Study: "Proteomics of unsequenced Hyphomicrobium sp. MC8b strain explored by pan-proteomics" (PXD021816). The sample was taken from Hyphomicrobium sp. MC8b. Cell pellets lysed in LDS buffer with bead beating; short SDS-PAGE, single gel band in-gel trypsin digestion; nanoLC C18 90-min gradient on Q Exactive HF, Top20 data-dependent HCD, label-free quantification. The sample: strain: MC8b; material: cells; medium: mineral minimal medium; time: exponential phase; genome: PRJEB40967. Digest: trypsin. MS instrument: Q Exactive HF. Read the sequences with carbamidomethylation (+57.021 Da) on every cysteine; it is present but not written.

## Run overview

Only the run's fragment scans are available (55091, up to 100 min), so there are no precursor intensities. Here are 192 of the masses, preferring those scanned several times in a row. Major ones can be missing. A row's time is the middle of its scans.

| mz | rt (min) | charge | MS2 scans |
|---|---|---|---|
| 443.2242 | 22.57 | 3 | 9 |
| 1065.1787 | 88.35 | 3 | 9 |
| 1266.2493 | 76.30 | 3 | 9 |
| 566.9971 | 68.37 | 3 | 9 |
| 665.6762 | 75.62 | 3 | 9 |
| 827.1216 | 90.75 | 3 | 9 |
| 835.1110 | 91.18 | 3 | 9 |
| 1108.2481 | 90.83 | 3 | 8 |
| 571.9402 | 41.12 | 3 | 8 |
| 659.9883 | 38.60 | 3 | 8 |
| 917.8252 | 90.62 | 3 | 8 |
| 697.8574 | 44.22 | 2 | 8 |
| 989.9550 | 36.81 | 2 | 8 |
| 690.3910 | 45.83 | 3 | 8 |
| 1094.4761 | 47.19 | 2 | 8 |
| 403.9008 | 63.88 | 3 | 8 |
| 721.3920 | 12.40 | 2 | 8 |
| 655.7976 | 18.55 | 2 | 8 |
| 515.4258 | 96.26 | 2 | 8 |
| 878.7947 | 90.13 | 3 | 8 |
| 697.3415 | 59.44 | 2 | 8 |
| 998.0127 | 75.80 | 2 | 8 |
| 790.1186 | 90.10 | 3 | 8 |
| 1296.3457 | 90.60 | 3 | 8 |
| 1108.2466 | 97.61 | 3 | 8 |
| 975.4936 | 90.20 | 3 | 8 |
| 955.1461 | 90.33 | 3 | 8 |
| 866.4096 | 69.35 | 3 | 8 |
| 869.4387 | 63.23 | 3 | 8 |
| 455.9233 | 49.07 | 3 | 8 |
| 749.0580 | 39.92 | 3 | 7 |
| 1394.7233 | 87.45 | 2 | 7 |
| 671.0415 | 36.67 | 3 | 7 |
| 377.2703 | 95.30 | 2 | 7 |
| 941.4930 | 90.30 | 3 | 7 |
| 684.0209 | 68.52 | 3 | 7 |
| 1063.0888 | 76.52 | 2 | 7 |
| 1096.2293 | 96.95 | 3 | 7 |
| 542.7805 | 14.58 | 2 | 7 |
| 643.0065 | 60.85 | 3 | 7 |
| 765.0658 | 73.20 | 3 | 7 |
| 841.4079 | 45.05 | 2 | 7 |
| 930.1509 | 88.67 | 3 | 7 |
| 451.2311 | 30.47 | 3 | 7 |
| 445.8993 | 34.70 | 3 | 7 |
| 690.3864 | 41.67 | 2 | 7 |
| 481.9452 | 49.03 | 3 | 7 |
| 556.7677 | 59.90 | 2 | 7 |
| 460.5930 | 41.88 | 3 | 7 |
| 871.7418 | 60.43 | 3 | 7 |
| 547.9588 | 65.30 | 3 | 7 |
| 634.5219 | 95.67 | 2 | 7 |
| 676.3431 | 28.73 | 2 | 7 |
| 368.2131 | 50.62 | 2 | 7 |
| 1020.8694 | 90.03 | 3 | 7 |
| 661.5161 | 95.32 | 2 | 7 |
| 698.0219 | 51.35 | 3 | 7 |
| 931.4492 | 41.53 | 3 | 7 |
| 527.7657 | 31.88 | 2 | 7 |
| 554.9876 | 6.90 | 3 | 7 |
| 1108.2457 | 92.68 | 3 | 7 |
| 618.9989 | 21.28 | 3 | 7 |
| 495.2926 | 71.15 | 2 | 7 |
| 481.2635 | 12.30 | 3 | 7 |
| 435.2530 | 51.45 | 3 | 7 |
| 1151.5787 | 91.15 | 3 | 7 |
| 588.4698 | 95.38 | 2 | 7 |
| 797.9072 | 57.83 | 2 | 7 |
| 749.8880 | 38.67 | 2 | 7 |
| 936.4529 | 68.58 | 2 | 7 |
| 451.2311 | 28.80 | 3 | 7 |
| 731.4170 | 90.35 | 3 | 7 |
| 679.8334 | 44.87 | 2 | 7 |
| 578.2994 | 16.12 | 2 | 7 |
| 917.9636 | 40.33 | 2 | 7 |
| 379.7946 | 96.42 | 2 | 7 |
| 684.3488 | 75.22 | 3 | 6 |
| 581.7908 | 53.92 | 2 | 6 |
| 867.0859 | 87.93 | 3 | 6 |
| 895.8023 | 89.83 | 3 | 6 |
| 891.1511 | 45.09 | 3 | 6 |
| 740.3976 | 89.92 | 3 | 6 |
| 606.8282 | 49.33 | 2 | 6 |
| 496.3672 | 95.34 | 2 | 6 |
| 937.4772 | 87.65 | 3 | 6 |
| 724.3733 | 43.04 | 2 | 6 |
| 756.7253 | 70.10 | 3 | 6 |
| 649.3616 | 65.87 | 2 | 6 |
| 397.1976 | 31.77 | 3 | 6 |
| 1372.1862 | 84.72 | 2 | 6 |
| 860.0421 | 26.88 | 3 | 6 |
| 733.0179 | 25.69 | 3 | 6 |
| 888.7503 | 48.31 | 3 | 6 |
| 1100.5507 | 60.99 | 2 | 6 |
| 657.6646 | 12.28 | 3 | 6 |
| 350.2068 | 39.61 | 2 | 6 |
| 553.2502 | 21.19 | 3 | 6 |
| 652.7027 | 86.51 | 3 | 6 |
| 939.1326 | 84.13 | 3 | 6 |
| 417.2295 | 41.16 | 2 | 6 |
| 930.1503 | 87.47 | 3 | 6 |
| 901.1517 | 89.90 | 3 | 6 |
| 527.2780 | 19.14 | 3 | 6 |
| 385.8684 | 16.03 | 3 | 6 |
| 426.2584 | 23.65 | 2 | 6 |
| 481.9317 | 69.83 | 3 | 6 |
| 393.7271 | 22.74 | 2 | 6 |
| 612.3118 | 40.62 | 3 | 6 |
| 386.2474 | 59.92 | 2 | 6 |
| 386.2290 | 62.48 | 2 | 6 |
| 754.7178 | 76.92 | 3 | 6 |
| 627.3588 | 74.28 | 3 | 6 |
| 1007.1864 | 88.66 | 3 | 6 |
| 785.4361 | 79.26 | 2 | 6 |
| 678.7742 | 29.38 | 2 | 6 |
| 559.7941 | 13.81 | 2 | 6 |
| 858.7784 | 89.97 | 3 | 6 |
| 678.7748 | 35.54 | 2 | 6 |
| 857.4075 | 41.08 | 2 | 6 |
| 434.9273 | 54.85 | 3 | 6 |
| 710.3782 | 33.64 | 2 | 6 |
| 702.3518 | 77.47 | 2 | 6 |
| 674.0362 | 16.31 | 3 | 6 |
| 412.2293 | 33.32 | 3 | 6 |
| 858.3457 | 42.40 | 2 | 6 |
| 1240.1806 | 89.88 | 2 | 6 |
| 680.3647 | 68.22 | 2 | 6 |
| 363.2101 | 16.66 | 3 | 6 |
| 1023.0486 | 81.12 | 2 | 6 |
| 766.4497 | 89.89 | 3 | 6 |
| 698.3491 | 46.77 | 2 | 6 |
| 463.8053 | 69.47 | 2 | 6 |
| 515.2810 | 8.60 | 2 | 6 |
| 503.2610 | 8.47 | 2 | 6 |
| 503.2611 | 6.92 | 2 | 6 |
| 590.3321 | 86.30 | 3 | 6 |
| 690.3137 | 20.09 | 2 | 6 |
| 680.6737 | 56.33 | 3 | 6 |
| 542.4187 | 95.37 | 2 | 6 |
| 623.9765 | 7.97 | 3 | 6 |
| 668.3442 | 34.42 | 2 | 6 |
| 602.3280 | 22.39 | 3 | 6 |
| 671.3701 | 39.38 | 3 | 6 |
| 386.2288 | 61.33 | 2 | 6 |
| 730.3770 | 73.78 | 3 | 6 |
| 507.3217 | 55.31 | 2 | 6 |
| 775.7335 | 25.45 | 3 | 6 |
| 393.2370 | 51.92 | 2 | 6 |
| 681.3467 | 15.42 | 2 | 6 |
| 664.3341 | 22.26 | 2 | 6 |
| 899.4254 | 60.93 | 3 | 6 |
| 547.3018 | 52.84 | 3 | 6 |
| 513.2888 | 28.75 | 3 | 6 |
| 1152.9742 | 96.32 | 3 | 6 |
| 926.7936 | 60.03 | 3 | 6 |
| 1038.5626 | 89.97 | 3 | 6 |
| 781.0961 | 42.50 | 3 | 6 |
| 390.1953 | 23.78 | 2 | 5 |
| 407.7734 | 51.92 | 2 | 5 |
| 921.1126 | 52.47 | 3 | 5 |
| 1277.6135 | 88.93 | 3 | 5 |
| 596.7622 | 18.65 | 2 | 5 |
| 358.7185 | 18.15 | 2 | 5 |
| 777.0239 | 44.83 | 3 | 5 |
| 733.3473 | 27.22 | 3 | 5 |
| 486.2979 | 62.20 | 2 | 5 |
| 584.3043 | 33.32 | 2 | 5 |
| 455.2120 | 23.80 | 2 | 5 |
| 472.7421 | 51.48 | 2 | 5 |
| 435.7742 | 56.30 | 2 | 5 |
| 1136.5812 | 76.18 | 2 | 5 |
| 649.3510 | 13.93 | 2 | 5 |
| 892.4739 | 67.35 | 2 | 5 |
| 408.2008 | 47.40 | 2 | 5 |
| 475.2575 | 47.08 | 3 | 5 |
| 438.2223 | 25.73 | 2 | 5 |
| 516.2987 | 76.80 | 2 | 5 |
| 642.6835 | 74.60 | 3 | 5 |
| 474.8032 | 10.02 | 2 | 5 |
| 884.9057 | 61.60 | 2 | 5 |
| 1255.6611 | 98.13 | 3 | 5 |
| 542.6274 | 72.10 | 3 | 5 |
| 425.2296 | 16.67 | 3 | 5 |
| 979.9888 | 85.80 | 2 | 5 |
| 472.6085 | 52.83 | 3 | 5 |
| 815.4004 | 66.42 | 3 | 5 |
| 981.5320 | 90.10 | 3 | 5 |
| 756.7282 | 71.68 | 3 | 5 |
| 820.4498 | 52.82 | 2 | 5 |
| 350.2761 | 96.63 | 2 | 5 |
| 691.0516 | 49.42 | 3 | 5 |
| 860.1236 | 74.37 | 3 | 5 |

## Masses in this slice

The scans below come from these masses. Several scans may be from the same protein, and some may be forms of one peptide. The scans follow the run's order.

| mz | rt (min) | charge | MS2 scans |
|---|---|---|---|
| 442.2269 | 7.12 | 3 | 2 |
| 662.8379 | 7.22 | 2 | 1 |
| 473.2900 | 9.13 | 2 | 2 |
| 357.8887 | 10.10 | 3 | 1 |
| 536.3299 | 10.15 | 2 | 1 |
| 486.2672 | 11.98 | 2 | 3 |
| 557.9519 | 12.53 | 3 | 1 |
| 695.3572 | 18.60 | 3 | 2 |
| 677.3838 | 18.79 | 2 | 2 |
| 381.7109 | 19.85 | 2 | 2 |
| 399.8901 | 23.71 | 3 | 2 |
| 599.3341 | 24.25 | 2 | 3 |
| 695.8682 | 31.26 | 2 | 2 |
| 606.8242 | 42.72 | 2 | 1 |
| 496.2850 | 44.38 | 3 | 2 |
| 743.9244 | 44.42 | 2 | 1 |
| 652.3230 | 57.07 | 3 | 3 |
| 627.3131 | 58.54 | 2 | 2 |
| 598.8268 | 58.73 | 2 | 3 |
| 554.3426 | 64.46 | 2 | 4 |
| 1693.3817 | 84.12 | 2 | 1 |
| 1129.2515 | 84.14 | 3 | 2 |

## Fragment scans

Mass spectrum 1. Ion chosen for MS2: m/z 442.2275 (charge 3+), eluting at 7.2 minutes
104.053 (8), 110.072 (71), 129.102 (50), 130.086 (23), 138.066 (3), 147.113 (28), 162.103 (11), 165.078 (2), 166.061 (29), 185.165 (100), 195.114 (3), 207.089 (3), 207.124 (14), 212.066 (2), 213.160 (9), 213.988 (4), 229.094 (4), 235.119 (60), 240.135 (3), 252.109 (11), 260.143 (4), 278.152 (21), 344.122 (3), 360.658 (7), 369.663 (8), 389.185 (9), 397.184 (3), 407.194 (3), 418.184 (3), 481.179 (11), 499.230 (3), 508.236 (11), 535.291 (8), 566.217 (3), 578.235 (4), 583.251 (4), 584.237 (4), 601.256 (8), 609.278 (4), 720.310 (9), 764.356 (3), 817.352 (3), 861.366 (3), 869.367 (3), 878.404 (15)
Proposed peptide: VIPHNNDKEMK
Certainty: 0.99
Matched peaks: y1+ 147.113, y2+ 278.152, y3+ 407.194, y4+ 535.291, y6+ 764.356, y7+ 878.404, y8++ 508.236, b2+ 213.160, y1-H2O+ 129.102, y1-NH3+ 130.086, y2-H2O+ 260.143, y3-H2O+ 389.185, y8-H2O++ 499.230, a2+ 185.165, int PH-CO 207.124, int NN 229.094, int PH 235.119, int HN 252.109, int NND 344.122, int HNND 481.179, int PHNND 578.235, imm M 104.053, imm H 110.072

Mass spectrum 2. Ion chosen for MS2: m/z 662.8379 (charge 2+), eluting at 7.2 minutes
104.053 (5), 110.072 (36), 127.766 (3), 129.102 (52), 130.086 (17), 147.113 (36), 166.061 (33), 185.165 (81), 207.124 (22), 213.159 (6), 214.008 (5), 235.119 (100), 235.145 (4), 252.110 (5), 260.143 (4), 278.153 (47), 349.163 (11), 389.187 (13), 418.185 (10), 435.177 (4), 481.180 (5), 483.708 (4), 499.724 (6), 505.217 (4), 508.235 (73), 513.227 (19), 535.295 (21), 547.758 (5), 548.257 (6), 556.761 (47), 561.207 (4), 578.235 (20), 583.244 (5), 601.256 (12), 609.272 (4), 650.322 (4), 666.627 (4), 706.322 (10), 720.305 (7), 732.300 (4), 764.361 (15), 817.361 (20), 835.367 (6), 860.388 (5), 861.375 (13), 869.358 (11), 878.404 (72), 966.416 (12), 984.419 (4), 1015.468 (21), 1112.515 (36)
Same neutral mass as scan 1, at another charge and at about the same time. Shared peaks include scan 1's b2+, y1+, y2+, y4+, y6+, y7+ and y8++.
Proposed peptide: VIPHNNDKEMK
Certainty: 0.99
Matched peaks: y1+ 147.113, y2+ 278.153, y4+ 535.295, y5+ 650.322, y6+ 764.361, y7+ 878.404, y8+ 1015.468, y8++ 508.235, y9+ 1112.515, y9++ 556.761, b2+ 213.159, y1-H2O+ 129.102, y1-NH3+ 130.086, y2-H2O+ 260.143, y3-H2O+ 389.187, y7-H2O+ 860.388, y7-NH3+ 861.375, y8-NH3++ 499.724, y9-H2O++ 547.758, a2+ 185.165, int PH-CO 207.124, int PH 235.119, int HN 252.110, int PHN 349.163, int HNND 481.180, int PHNND 578.235, int PHNNDK 706.322, imm M 104.053, imm H 110.072, y9-H2O++ M+1 548.257

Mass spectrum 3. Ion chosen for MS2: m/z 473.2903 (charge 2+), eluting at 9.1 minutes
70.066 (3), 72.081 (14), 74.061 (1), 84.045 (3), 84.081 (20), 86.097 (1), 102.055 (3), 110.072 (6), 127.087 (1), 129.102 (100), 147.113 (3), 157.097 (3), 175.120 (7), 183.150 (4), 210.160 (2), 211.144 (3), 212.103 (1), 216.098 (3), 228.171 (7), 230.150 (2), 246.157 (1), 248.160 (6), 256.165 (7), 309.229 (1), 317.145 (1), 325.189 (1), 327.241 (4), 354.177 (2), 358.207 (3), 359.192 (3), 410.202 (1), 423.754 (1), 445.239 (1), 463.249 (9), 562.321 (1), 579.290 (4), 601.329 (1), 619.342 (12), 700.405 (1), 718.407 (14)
Proposed peptide: VKVGVSQTK
Certainty: 0.99
Matched peaks: y1+ 147.113, y2+ 248.160, y4+ 463.249, y5+ 562.321, y6+ 619.342, y7+ 718.407, y8++ 423.754, b2+ 228.171, b3+ 327.241, y1-H2O+ 129.102, y2-H2O+ 230.150, y3-H2O+ 358.207, y3-NH3+ 359.192, y4-H2O+ 445.239, y6-H2O+ 601.329, y7-H2O+ 700.405, b2-H2O+ 210.160, b2-NH3+ 211.144, b3-H2O+ 309.229, int VGV 256.165, int SQT 317.145, imm V 72.081, imm T 74.061, imm Q-NH3 84.045, imm K-NH3 84.081

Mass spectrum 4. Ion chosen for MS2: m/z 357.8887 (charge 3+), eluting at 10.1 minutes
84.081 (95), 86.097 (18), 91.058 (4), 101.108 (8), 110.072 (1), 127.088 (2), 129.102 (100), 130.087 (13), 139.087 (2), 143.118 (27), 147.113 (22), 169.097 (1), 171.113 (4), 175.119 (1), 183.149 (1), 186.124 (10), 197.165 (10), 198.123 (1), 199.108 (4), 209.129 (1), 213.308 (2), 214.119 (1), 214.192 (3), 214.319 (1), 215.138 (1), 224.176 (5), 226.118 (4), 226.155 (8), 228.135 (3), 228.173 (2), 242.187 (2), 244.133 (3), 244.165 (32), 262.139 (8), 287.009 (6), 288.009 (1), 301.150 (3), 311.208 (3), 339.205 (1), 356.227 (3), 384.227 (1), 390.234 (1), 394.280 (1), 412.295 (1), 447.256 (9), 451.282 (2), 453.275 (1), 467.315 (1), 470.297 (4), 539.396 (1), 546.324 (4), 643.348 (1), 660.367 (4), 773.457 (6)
Proposed peptide: AVKLNVGKDK
Certainty: 0.99
Matched peaks: y1+ 147.113, y2+ 262.139, y3+ 390.234, y4+ 447.256, y5+ 546.324, y6+ 660.367, y7+ 773.457, b2+ 171.113, b4+ 412.295, y1-H2O+ 129.102, y1-NH3+ 130.087, b4-H2O+ 394.280, a2+ 143.118, int GKD 301.150, int KLN 356.227, int LNVG 384.227, imm K-NH3 84.081, imm L/I 86.097, imm K 101.108

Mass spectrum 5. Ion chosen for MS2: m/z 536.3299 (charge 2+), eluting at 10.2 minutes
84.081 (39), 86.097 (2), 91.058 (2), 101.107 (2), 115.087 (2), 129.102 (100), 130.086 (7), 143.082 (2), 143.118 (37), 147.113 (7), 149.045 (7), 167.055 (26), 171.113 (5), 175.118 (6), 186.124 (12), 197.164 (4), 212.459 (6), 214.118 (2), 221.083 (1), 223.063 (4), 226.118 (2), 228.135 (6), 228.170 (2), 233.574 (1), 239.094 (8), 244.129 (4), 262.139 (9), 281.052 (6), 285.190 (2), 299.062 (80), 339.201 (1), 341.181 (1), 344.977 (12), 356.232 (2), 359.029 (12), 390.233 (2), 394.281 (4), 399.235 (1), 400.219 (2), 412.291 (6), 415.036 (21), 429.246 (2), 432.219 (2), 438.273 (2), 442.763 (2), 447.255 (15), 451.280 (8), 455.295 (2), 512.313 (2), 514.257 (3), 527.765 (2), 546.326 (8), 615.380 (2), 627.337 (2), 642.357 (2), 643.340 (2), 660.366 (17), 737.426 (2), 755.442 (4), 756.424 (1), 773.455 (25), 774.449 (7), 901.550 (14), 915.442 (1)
Same neutral mass as scan 4, in a different charge state and at about the same time. Shared peaks include that scan's b4+, y1+, y2+, y3+, y4+, y5+, y6+ and y7+.
Proposed peptide: AVKLNVGKDK
Certainty: 0.99
Matched peaks: y1+ 147.113, y2+ 262.139, y3+ 390.233, y4+ 447.255, y5+ 546.326, y6+ 660.366, y7+ 773.455, y8+ 901.550, y8++ 451.280, b2+ 171.113, b4+ 412.291, y1-H2O+ 129.102, y1-NH3+ 130.086, y2-H2O+ 244.129, y4-H2O+ 429.246, y6-H2O+ 642.357, y6-NH3+ 643.340, y7-H2O+ 755.442, y7-NH3+ 756.424, y8-NH3++ 442.763, b4-H2O+ 394.281, a2+ 143.118, int VGK 285.190, int NVGK 399.235, int VGKD 400.219, int VKLN 455.295, imm K-NH3 84.081, imm L/I 86.097, imm K 101.107

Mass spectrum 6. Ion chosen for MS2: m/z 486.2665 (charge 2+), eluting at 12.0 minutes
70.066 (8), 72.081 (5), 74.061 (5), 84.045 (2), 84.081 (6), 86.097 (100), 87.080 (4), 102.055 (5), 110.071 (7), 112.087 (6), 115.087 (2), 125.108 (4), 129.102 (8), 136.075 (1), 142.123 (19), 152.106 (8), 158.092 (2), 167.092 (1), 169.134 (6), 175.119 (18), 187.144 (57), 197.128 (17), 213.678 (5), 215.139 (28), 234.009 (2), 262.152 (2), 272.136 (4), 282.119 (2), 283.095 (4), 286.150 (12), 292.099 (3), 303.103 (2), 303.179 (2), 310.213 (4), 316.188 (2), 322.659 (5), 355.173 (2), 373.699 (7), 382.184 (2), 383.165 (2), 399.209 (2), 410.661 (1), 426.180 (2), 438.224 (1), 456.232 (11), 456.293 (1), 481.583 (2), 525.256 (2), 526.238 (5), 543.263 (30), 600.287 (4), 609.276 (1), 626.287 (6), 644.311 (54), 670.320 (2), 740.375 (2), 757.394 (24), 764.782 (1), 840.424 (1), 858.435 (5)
Proposed peptide: LTITSGHSR
Certainty: 0.99
Matched peaks: y1+ 175.119, y2+ 262.152, y3+ 399.209, y4+ 456.232, y5+ 543.263, y5++ 272.136, y6+ 644.311, y6++ 322.659, y7+ 757.394, y8+ 858.435, b2+ 215.139, y1-NH3+ 158.092, y3-NH3+ 382.184, y4-H2O+ 438.224, y5-H2O+ 525.256, y5-NH3+ 526.238, y7-NH3+ 740.375, y8-H2O+ 840.424, b2-H2O+ 197.128, b3-H2O+ 310.213, a2+ 187.144, int SGH 282.119, int TIT 316.188, int TSGH 383.165, imm T 74.061, imm L/I 86.097, imm H 110.071, imm R-NH3 112.087

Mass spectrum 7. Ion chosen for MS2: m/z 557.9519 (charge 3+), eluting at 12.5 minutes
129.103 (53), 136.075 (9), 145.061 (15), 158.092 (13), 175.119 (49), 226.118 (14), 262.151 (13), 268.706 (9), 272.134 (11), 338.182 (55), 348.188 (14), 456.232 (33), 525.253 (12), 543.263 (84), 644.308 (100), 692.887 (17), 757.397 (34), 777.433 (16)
Relative to scan 6, the neutral mass is about 700.32 Da heavier. Recurring here: that scan's y1+, y2+, y4+, y5+, y5++, y6+ and y7+.
Proposed peptide: DGDKERLTITSGHSR
Certainty: 0.99
Matched peaks: y1+ 175.119, y2+ 262.151, y4+ 456.232, y5+ 543.263, y5++ 272.134, y6+ 644.308, y7+ 757.397, y12++ 692.887, y1-NH3+ 158.092, y5-H2O+ 525.253, a2+ 145.061

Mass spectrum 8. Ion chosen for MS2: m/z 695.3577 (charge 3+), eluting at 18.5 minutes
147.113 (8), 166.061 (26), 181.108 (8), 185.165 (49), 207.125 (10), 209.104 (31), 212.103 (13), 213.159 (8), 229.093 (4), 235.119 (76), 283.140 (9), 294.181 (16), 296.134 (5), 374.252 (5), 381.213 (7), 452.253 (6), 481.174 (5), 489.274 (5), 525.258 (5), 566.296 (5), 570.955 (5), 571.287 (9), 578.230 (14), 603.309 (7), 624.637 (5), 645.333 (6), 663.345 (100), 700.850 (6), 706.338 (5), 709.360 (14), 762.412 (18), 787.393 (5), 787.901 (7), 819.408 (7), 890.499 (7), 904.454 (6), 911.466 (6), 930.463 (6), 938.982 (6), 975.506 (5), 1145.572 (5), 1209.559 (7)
Proposed peptide: VIPHNNDKEM[Oxidation]KVPNASFK
Certainty: 0.99
Matched peaks: y1+ 147.113, y2+ 294.181, y3+ 381.213, y4+ 452.253, y5+ 566.296, y6+ 663.345, y7+ 762.412, y8+ 890.499, y14++ 819.408, y16+++ 624.637, b2+ 213.159, y6-H2O+ 645.333, a2+ 185.165, int PH-CO 207.125, int PN 212.103, int NN 229.093, int PH 235.119, int PNA 283.140, int PHNND 578.230

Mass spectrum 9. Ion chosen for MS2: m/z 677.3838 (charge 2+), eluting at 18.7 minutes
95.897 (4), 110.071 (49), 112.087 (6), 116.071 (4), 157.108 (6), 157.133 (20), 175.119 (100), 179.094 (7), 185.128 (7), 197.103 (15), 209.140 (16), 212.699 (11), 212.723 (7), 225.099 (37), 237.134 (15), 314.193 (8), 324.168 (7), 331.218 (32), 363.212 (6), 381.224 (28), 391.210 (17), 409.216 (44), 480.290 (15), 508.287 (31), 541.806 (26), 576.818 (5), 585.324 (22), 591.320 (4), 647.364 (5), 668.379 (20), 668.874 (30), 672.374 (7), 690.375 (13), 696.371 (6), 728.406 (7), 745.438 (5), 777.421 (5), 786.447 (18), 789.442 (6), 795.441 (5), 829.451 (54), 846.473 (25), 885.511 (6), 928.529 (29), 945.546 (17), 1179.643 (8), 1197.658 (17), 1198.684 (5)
Proposed peptide: ALSHVTSVVERR
Certainty: 0.99
Matched peaks: y1+ 175.119, y2+ 331.218, y6+ 745.438, y7+ 846.473, y8+ 945.546, y9++ 541.806, y10++ 585.324, b2+ 185.128, b4+ 409.216, b5+ 508.287, b7+ 696.371, b8+ 795.441, b11+ 1179.643, y1-H2O+ 157.108, y2-NH3+ 314.193, y6-NH3+ 728.406, y7-NH3+ 829.451, y8-NH3+ 928.529, y10-NH3++ 576.818, b4-H2O+ 391.210, b6-H2O+ 591.320, b8-H2O+ 777.421, a2+ 157.133, a4+ 381.224, a5+ 480.290, parent-H2O++ 668.379, parent-NH3++ 668.874, int SH-CO 197.103, int HV-CO 209.140, int SH 225.099, int HV 237.134, int SHV 324.168, imm H 110.071, imm R-NH3 112.087

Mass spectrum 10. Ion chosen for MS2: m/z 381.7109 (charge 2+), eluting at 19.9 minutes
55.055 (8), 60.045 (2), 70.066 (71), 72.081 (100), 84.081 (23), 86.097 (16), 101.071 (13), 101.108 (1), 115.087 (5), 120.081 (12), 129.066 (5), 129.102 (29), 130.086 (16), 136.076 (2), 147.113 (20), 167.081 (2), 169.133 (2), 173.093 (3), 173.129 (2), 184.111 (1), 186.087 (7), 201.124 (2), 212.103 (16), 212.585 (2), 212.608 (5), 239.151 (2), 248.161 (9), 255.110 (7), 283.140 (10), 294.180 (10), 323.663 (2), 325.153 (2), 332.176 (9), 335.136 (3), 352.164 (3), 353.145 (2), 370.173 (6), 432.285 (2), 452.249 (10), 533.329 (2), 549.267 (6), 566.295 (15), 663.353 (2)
Against scan 8, the neutral mass is about 1321.64 Da lighter. Shared peaks include scan 8's y1+, y2+, y4+, y5+ and y6+.
Proposed peptide: VPNASFK
Certainty: 0.85
Matched peaks: y1+ 147.113, y2+ 294.180, y4+ 452.249, y5+ 566.295, y6+ 663.353, y6++ 332.176, y1-H2O+ 129.102, y1-NH3+ 130.086, y5-NH3+ 549.267, y6-NH3++ 323.663, a2+ 169.133, int NA 186.087, int PN 212.103, int PNA 283.140, int PNAS 370.173, imm S 60.045, imm P 70.066, imm V 72.081, imm K-NH3 84.081, imm K 101.108, imm F 120.081

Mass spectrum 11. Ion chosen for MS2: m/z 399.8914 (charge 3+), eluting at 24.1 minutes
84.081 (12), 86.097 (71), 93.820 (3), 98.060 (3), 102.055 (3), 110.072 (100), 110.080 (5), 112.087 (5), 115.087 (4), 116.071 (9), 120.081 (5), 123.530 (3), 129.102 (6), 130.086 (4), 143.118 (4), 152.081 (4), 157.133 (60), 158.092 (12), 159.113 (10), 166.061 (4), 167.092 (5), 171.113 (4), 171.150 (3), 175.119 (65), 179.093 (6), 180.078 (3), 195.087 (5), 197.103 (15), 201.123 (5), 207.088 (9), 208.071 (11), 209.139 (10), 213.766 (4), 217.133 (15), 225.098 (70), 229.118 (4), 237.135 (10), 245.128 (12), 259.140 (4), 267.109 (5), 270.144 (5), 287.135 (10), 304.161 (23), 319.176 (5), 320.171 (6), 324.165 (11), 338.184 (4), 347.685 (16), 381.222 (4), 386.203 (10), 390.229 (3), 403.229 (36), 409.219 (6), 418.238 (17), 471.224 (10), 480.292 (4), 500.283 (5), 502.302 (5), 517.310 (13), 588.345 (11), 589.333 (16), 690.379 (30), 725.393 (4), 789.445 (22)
Compared with scan 9, the neutral mass is about 156.10 Da lighter. The peaks in common include that scan's b4+ and y1+. Moved by the same mass: scan 9's y6+ to 589.333 (y5+ here), y7+ to 690.379 (y6+ here), y8+ to 789.445 (y7+ here).
Proposed peptide: ALSHVTSVVER
Certainty: 0.99
Matched peaks: y1+ 175.119, y2+ 304.161, y3+ 403.229, y4+ 502.302, y5+ 589.333, y6+ 690.379, y7+ 789.445, b4+ 409.219, y1-NH3+ 158.092, y2-NH3+ 287.135, y3-NH3+ 386.203, a2+ 157.133, a4+ 381.222, int SH-CO 197.103, int LS 201.123, int SH-H2O 207.088, int HV-CO 209.139, int SH 225.098, int VE 229.118, int HV 237.135, int LSH-H2O 320.171, int SHV 324.165, int LSH 338.184, imm L/I 86.097, imm E 102.055, imm H 110.072, imm R-NH3 112.087

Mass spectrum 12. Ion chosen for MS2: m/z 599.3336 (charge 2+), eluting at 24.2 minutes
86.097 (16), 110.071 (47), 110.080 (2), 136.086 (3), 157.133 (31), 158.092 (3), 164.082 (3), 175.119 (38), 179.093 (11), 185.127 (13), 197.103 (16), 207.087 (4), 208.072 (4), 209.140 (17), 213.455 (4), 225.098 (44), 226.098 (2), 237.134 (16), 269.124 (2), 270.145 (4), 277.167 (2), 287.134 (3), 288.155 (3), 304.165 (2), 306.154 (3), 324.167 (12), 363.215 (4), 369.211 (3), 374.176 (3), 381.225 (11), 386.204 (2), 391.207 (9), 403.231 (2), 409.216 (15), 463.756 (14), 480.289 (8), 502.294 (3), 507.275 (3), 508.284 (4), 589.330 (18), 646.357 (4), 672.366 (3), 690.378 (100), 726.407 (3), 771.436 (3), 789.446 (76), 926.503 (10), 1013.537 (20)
The same neutral mass as scan 11, in a different charge state and at about the same time. The peaks in common include scan 11's b4+, y1+, y2+, y3+, y4+, y5+, y6+ and y7+.
Proposed peptide: ALSHVTSVVER
Certainty: 0.99
Matched peaks: y1+ 175.119, y2+ 304.165, y3+ 403.231, y4+ 502.294, y5+ 589.330, y6+ 690.378, y7+ 789.446, y8+ 926.503, y8++ 463.756, y9+ 1013.537, y9++ 507.275, b2+ 185.127, b4+ 409.216, b5+ 508.284, y1-NH3+ 158.092, y2-NH3+ 287.134, y3-NH3+ 386.204, y6-H2O+ 672.366, y7-H2O+ 771.436, b4-H2O+ 391.207, a2+ 157.133, a4+ 381.225, a5+ 480.289, int SH-CO 197.103, int SH-H2O 207.087, int HV-CO 209.140, int SH 225.098, int HV 237.134, int VTS-H2O 270.145, int VTS 288.155, int SHV-H2O 306.154, int SHV 324.167, imm L/I 86.097, imm H 110.071

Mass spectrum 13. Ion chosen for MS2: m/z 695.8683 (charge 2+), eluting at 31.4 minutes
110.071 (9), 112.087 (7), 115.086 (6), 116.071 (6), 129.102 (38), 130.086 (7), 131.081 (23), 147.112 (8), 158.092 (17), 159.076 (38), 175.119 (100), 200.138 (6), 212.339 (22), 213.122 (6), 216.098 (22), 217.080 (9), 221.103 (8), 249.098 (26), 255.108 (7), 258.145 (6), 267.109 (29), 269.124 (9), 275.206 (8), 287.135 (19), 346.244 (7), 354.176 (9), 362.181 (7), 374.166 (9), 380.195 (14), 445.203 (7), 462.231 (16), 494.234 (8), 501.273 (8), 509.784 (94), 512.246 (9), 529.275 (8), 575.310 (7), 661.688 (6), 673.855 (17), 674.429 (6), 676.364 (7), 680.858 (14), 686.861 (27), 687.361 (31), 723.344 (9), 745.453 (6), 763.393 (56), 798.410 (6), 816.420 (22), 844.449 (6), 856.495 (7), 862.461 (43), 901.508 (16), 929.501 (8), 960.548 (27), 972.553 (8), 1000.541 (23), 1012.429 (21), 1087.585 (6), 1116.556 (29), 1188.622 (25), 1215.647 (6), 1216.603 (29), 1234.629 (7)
Proposed peptide: SAVDRVSTIASER
Certainty: 0.99
Matched peaks: y1+ 175.119, y4+ 462.231, y5+ 575.310, y6+ 676.364, y7+ 763.393, y8+ 862.461, y9++ 509.784, b2+ 159.076, b3+ 258.145, b5+ 529.275, b8+ 816.420, b9+ 929.501, b10+ 1000.541, b11+ 1087.585, b12+ 1216.603, y1-NH3+ 158.092, y2-NH3+ 287.135, y3-NH3+ 374.166, y4-NH3+ 445.203, y8-H2O+ 844.449, y9-NH3++ 501.273, y10-NH3+ 1116.556, y11-NH3+ 1215.647, b5-NH3+ 512.246, b8-H2O+ 798.410, a2+ 131.081, a9+ 901.508, a12+ 1188.622, parent-H2O++ 686.861, parent-NH3++ 687.361, int SE 217.080, imm R-NH3 112.087
Probably mixed in: EHLNTGASSDISQATNIAKK (3+), giving y1+ 147.112, b2+ 267.109, y2+ 275.206, y3+ 346.244, b3+ 380.195, b4+ 494.234, b7+ 723.344, y7+ 745.453, y9+ 960.548, b10+ 1012.429

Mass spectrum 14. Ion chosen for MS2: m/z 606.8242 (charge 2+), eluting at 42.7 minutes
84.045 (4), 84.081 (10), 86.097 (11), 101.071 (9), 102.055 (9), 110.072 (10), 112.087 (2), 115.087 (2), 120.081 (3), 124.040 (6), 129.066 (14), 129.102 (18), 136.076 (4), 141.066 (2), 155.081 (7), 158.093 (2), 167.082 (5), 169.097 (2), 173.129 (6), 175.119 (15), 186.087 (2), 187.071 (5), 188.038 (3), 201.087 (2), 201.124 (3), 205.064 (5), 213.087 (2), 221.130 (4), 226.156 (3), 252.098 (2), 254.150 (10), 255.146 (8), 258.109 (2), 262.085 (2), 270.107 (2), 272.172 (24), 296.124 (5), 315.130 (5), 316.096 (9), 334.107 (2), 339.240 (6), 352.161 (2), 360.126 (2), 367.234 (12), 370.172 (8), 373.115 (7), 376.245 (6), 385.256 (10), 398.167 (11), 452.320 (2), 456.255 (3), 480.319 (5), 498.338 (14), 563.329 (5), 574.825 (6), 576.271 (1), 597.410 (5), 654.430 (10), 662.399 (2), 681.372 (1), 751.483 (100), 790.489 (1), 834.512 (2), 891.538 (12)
Proposed peptide: no confident match

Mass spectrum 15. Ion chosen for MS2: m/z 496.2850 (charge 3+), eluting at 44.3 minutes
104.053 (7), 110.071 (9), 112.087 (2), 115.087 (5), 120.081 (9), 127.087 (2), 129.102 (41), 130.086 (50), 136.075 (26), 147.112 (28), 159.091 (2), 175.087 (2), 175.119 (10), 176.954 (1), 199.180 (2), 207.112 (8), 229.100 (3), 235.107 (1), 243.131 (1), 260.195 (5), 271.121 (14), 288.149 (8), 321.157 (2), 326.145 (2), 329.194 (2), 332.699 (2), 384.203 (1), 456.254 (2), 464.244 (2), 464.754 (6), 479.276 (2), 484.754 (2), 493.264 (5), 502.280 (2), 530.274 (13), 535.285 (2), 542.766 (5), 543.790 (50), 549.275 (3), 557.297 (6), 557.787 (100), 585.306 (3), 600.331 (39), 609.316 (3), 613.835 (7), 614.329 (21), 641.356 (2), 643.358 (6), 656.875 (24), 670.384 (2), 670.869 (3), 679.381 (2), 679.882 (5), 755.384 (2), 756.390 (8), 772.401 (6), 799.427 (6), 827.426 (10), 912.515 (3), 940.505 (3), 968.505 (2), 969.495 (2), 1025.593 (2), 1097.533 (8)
Proposed peptide: MRLEIERGELLK
Certainty: 0.99
Matched peaks: y1+ 147.112, y2+ 260.195, b2+ 288.149, b4+ 530.274, b5+ 643.358, b6+ 772.401, b7++ 464.754, b8++ 493.264, b9++ 557.787, b10++ 614.329, b11++ 670.869, y1-H2O+ 129.102, y1-NH3+ 130.086, b2-NH3+ 271.121, b3-NH3+ 384.203, b8-NH3++ 484.754, b9-NH3+ 1097.533, b9-NH3++ 549.275, a4+ 502.280, int LE 243.131, int IERG 456.254, imm M 104.053, imm R-NH3 112.087

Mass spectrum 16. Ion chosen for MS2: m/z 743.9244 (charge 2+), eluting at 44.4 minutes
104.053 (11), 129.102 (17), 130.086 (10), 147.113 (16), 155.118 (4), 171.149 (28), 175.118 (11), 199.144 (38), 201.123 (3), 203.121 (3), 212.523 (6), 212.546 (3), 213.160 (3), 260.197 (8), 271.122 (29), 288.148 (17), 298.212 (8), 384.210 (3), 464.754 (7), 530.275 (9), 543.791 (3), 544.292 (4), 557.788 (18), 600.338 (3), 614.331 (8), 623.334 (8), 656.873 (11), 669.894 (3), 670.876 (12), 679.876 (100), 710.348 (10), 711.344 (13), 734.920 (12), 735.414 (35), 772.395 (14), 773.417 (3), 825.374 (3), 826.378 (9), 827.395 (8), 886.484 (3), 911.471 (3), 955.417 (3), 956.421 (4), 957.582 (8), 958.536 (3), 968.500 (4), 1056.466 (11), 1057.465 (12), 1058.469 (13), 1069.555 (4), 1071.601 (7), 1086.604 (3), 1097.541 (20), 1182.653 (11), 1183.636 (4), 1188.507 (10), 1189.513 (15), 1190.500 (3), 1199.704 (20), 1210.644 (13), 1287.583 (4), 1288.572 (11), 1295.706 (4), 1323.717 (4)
Same neutral mass as scan 15, at another charge and at about the same time. Recurring here: that scan's b4+, b6+, b7++, b9++, b10++, b11++, y1+ and y2+.
Proposed peptide: MRLEIERGELLK
Certainty: 0.99
Matched peaks: y1+ 147.113, y2+ 260.197, y8+ 957.582, y9+ 1086.604, y10+ 1199.704, b2+ 288.148, b4+ 530.275, b6+ 772.395, b7++ 464.754, b9++ 557.788, b10++ 614.331, b11++ 670.876, y1-H2O+ 129.102, y1-NH3+ 130.086, y10-NH3+ 1182.653, y11-NH3++ 669.894, b2-NH3+ 271.122, b3-NH3+ 384.210, b7-NH3+ 911.471, b8-NH3+ 968.500, b9-NH3+ 1097.541, b10-NH3+ 1210.644, b11-NH3+ 1323.717, parent-H2O++ 734.920, parent-NH3++ 735.414, imm M 104.053

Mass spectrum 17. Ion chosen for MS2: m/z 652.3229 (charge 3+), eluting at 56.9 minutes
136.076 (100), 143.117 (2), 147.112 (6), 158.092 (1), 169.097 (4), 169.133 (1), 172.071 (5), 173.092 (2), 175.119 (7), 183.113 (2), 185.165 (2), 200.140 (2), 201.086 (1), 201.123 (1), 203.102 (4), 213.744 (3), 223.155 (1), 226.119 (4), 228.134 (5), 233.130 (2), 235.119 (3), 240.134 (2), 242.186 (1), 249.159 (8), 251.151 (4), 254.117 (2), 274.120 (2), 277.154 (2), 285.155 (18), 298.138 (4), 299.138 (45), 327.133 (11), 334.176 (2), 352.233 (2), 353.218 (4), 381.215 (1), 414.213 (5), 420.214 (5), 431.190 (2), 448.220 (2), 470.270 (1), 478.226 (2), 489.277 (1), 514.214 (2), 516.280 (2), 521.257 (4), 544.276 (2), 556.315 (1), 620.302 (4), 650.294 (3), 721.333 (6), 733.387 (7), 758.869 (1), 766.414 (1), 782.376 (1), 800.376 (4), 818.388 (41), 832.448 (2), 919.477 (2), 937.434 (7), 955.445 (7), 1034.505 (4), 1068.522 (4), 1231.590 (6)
Proposed peptide: YYLNGIYLHPAETN[Deamidated]GTK
Certainty: 0.95
Matched peaks: y1+ 147.112, y4+ 420.214, y5+ 521.257, y6+ 650.294, y7+ 721.333, y8+ 818.388, y9+ 955.445, y9++ 478.226, y10+ 1068.522, y11+ 1231.590, b2+ 327.133, y8-H2O+ 800.376, y9-H2O+ 937.434, a2+ 299.138, int PA 169.097, int NG 172.071, int AE-CO 173.092, int LN-CO 200.140, int AE 201.086, int LH-CO 223.155, int LN 228.134, int HP 235.119, int YL-CO 249.159, int LH 251.151, int YL 277.154, int LNG 285.155, int PAE 298.138, int GIY 334.176, int YLH 414.213, int YLNG 448.220, int PAETN[Deamidated] 514.214, imm Y 136.076

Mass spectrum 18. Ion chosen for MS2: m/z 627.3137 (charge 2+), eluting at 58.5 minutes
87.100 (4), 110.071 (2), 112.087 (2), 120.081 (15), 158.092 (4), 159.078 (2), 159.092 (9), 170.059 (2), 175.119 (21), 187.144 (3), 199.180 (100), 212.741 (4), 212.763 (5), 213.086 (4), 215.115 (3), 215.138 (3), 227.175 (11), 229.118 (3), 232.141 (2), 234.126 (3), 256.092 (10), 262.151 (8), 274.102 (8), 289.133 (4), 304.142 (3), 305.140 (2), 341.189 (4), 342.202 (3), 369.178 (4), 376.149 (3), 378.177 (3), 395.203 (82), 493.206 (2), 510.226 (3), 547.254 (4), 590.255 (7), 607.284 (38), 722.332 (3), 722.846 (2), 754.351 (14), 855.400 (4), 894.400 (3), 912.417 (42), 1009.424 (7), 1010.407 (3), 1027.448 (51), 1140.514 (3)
Proposed peptide: LIDGTFPDYGR
Certainty: 0.99
Matched peaks: y1+ 175.119, y2+ 232.141, y3+ 395.203, y4+ 510.226, y5+ 607.284, y5++ 304.142, y6+ 754.351, y7+ 855.400, y8+ 912.417, y9+ 1027.448, b2+ 227.175, b3+ 342.202, y1-NH3+ 158.092, y2-NH3+ 215.115, y3-NH3+ 378.177, y4-NH3+ 493.206, y5-NH3+ 590.255, y8-H2O+ 894.400, y9-H2O+ 1009.424, y9-NH3+ 1010.407, a2+ 199.180, int GT 159.078, int PD 213.086, int ID 229.118, int DGT-H2O 256.092, int DGT 274.102, int PDY 376.149, imm R-NH3 112.087, imm F 120.081

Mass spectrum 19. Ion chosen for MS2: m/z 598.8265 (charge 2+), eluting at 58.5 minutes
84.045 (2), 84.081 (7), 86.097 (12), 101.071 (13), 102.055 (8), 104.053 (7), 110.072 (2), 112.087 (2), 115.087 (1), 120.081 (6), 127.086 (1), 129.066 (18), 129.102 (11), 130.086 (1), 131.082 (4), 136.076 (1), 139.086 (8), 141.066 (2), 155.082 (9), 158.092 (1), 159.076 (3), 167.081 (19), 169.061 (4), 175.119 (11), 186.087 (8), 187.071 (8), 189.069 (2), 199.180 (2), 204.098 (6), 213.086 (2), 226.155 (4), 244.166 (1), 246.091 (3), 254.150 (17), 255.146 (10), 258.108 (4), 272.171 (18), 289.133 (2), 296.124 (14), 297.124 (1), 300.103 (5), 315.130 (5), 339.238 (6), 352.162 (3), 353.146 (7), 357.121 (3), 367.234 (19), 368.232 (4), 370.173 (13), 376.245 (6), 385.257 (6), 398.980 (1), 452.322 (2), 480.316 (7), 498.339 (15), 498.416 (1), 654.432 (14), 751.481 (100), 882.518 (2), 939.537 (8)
Proposed peptide: not identified

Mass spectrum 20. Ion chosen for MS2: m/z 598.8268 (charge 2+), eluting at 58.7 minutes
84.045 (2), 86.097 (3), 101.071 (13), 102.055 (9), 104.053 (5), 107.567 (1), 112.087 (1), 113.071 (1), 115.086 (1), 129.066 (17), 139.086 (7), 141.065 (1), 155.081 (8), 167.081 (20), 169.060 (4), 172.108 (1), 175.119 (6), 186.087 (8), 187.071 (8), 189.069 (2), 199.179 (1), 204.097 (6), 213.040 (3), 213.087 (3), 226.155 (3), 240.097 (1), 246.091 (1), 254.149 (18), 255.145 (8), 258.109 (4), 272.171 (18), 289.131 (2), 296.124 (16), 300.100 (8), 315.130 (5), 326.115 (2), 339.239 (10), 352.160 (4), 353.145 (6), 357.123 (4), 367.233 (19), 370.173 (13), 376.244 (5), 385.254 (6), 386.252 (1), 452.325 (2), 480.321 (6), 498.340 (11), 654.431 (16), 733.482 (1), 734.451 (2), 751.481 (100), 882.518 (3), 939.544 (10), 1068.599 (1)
Proposed peptide: none found

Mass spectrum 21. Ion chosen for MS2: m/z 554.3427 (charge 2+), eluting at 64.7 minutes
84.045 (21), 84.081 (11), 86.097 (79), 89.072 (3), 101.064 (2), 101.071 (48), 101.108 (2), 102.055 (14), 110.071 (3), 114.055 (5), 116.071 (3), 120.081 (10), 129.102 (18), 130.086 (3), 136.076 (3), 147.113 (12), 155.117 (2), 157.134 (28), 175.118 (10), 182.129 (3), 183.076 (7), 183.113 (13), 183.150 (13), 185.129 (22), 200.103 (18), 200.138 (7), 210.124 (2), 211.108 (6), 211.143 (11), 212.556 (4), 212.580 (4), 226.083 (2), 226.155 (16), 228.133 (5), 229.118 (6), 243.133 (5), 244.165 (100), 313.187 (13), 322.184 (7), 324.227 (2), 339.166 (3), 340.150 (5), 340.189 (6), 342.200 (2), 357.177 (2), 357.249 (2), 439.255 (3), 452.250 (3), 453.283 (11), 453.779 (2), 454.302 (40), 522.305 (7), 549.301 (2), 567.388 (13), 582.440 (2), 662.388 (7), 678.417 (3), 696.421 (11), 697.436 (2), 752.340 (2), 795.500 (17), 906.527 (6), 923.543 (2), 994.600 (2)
Proposed peptide: LAQVELPLPK
Certainty: 0.99
Matched peaks: y1+ 147.113, y2+ 244.165, y3+ 357.249, y4+ 454.302, y5+ 567.388, y7+ 795.500, y9+ 994.600, b2+ 185.129, b3+ 313.187, y1-H2O+ 129.102, y1-NH3+ 130.086, y2-H2O+ 226.155, y6-H2O+ 678.417, y8-NH3+ 906.527, a2+ 157.134, int LP-CO 183.150, int AQ 200.103, int QV-CO 200.138, int VE-H2O 211.108, int LP 211.143, int QV 228.133, int VE 229.118, int EL 243.133, int LPL 324.227, int QVE-H2O 339.166, int ELP 340.189, int VEL 342.200, int QVE 357.177, int VELP 439.255, imm E-H2O 84.045, imm K-NH3 84.081, imm L/I 86.097, imm Q 101.071, imm K 101.108, imm E 102.055

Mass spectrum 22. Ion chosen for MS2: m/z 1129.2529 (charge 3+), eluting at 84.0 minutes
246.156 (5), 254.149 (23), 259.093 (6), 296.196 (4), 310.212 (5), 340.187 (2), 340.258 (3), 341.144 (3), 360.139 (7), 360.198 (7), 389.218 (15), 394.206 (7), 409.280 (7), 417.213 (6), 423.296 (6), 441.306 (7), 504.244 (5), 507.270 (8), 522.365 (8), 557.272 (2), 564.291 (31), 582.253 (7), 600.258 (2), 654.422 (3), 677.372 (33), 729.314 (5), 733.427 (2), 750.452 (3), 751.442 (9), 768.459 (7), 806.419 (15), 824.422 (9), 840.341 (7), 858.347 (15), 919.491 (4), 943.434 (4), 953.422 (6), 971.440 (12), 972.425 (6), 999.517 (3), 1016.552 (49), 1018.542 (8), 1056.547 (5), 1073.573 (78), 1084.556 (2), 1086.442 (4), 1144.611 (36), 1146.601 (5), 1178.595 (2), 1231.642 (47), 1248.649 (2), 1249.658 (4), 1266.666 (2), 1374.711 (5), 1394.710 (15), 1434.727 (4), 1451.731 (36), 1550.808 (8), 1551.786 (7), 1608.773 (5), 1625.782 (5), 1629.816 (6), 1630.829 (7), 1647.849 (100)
Proposed peptide: LILTVNNPEGGSATEEIPVGYSAGPLEIGFNAR
Certainty: 0.99
Matched peaks: y2+ 246.156, y3+ 360.198, y4+ 507.270, y5+ 564.291, y6+ 677.372, y7+ 806.419, y8+ 919.491, y9+ 1016.552, y10+ 1073.573, y11+ 1144.611, y12+ 1231.642, y13+ 1394.710, y14+ 1451.731, y15+ 1550.808, y16+ 1647.849, y16++ 824.422, b3+ 340.258, b4+ 441.306, b6+ 654.422, b7+ 768.459, b13+ 1266.666, b16+ 1625.782, y9-NH3+ 999.517, y10-NH3+ 1056.547, y16-H2O+ 1629.816, y16-NH3+ 1630.829, b4-H2O+ 423.296, b5-H2O+ 522.365, b7-H2O+ 750.452, b7-NH3+ 751.442, b12-NH3+ 1178.595, b13-H2O+ 1248.649, b13-NH3+ 1249.658, b16-NH3+ 1608.773, int PVG 254.149, int EE 259.093, int IPV 310.212, int EIP 340.187, int NPE 341.144, int TEE 360.139, int PVGY 417.213, int PVGYS 504.244

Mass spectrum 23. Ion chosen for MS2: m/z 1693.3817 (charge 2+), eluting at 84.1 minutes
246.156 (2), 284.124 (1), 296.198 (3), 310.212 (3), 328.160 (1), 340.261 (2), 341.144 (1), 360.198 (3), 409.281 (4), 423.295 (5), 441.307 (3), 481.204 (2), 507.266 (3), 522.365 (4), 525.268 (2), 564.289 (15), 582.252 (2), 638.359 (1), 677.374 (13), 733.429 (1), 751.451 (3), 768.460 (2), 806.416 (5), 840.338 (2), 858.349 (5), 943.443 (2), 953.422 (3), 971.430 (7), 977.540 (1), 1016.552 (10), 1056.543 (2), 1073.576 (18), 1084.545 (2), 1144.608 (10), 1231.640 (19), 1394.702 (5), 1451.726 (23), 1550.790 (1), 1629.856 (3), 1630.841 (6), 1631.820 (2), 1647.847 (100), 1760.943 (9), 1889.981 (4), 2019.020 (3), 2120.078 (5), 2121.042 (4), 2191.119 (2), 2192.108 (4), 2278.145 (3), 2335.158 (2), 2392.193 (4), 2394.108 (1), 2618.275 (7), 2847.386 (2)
Same neutral mass as scan 22, at another charge and at about the same time. The peaks in common include scan 22's y9+, y10+, y11+, y12+, y13+, y14+, y15+ and y16+.
Proposed peptide: LILTVNNPEGGSATEEIPVGYSAGPLEIGFNAR
Certainty: 0.90
Matched peaks: y2+ 246.156, y3+ 360.198, y4+ 507.266, y5+ 564.289, y6+ 677.374, y7+ 806.416, y9+ 1016.552, y10+ 1073.576, y11+ 1144.608, y12+ 1231.640, y13+ 1394.702, y14+ 1451.726, y15+ 1550.790, y16+ 1647.847, y17+ 1760.943, y18+ 1889.981, y19+ 2019.020, y20+ 2120.078, y21+ 2191.119, y22+ 2278.145, y23+ 2335.158, y24+ 2392.193, y26+ 2618.275, b3+ 340.261, b4+ 441.307, b7+ 768.460, y10-NH3+ 1056.543, y16-H2O+ 1629.856, y16-NH3+ 1630.841, b4-H2O+ 423.295, b5-H2O+ 522.365, b9-NH3+ 977.540, int PEG 284.124, int IPV 310.212, int VNN 328.160, int NPE 341.144, y21+ M+1 2192.108

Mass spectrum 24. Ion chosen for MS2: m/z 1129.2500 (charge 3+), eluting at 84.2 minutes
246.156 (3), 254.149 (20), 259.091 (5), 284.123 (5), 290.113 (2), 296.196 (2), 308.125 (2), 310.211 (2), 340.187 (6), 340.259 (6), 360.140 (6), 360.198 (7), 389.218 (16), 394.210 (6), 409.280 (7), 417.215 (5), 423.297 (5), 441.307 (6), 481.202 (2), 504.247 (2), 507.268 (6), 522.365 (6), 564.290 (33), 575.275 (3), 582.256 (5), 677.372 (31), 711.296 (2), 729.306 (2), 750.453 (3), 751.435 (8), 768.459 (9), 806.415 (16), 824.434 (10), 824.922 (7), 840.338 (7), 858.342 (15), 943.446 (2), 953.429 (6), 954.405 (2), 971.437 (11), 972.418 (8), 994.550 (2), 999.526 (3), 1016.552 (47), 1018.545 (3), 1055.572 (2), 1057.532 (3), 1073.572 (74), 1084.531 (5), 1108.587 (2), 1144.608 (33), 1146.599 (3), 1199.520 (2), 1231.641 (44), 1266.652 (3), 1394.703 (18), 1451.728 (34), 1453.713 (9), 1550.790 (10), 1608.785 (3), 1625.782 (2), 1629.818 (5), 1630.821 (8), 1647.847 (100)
Same precursor as scan 22 and at about the same time. Shared peaks include that scan's y10+, y11+, y12+, y13+, y14+, y15+, y16+ and y16++.
Proposed peptide: LILTVNNPEGGSATEEIPVGYSAGPLEIGFNAR
Certainty: 0.99
Matched peaks: y2+ 246.156, y3+ 360.198, y4+ 507.268, y5+ 564.290, y6+ 677.372, y7+ 806.415, y9+ 1016.552, y10+ 1073.572, y11+ 1144.608, y12+ 1231.641, y13+ 1394.703, y14+ 1451.728, y15+ 1550.790, y16+ 1647.847, y16++ 824.434, b3+ 340.259, b4+ 441.307, b7+ 768.459, b9+ 994.550, b11+ 1108.587, b16+ 1625.782, y9-NH3+ 999.526, y10-H2O+ 1055.572, y16-H2O+ 1629.818, y16-NH3+ 1630.821, b4-H2O+ 423.297, b5-H2O+ 522.365, b7-H2O+ 750.453, b7-NH3+ 751.435, b16-NH3+ 1608.785, int PVG 254.149, int EE 259.091, int PEG 284.123, int GYS-H2O 290.113, int GYS 308.125, int IPV 310.211, int EIP 340.187, int TEE 360.140, int PVGY 417.215, int PVGYS 504.247

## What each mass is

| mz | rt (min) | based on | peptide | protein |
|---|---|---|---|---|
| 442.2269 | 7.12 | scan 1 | VIPHNNDKEMK | Beta sliding clamp (A0A1I7MTF9) |
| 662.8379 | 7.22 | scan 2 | VIPHNNDKEMK | Beta sliding clamp (A0A1I7MTF9) |
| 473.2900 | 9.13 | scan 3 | VKVGVSQTK | Beta sliding clamp (A0A1I7MTF9) |
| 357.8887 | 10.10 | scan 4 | AVKLNVGKDK | Beta sliding clamp (A0A1I7MTF9) |
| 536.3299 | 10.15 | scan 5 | AVKLNVGKDK | Beta sliding clamp (A0A1I7MTF9) |
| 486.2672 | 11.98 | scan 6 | LTITSGHSR | Beta sliding clamp (A0A1I7MTF9) |
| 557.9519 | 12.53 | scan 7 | DGDKERLTITSGHSR | Beta sliding clamp (A0A1I7MTF9) |
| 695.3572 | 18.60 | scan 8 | VIPHNNDKEM[Oxidation]KVPNASFK | Beta sliding clamp (A0A1I7MTF9) |
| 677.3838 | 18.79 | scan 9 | ALSHVTSVVERR | Beta sliding clamp (A0A1I7MTF9) |
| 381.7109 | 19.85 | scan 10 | VPNASFK | Beta sliding clamp (A0A1I7MTF9) |
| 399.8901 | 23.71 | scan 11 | ALSHVTSVVER | Beta sliding clamp (A0A1I7MTF9) |
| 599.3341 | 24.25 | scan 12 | ALSHVTSVVER | Beta sliding clamp (A0A1I7MTF9) |
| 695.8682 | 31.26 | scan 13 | SAVDRVSTIASER | Beta sliding clamp (A0A1I7MTF9) |
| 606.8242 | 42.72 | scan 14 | unknown | - |
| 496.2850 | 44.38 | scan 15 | MRLEIERGELLK | Beta sliding clamp (A0A1I7MTF9) |
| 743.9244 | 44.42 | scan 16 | MRLEIERGELLK | Beta sliding clamp (A0A1I7MTF9) |
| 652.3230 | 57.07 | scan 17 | YYLNGIYLHPAETN[Deamidated]GTK | Beta sliding clamp (A0A1I7MTF9) |
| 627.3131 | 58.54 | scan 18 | LIDGTFPDYGR | Beta sliding clamp (A0A1I7MTF9) |
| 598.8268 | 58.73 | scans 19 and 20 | unknown | - |
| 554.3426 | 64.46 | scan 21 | LAQVELPLPK | Beta sliding clamp (A0A1I7MTF9) |
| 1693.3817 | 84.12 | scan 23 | LILTVNNPEGGSATEEIPVGYSAGPLEIGFNAR | a variant or close relative of Beta sliding clamp (A0A1I7MTF9) |
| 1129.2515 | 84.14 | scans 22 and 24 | LILTVNNPEGGSATEEIPVGYSAGPLEIGFNAR | a variant or close relative of Beta sliding clamp (A0A1I7MTF9) |

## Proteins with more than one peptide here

- Scans 1, 2, 3, 4, 5, 6, 7, 8, 9, 10, 11, 12, 13, 15, 16, 17, 18, 21, 22, 23 and 24: 15 peptides of Beta sliding clamp (SAMN04488557_0021, A0A1I7MTF9, Hyphomicrobium facile) or of its close relatives.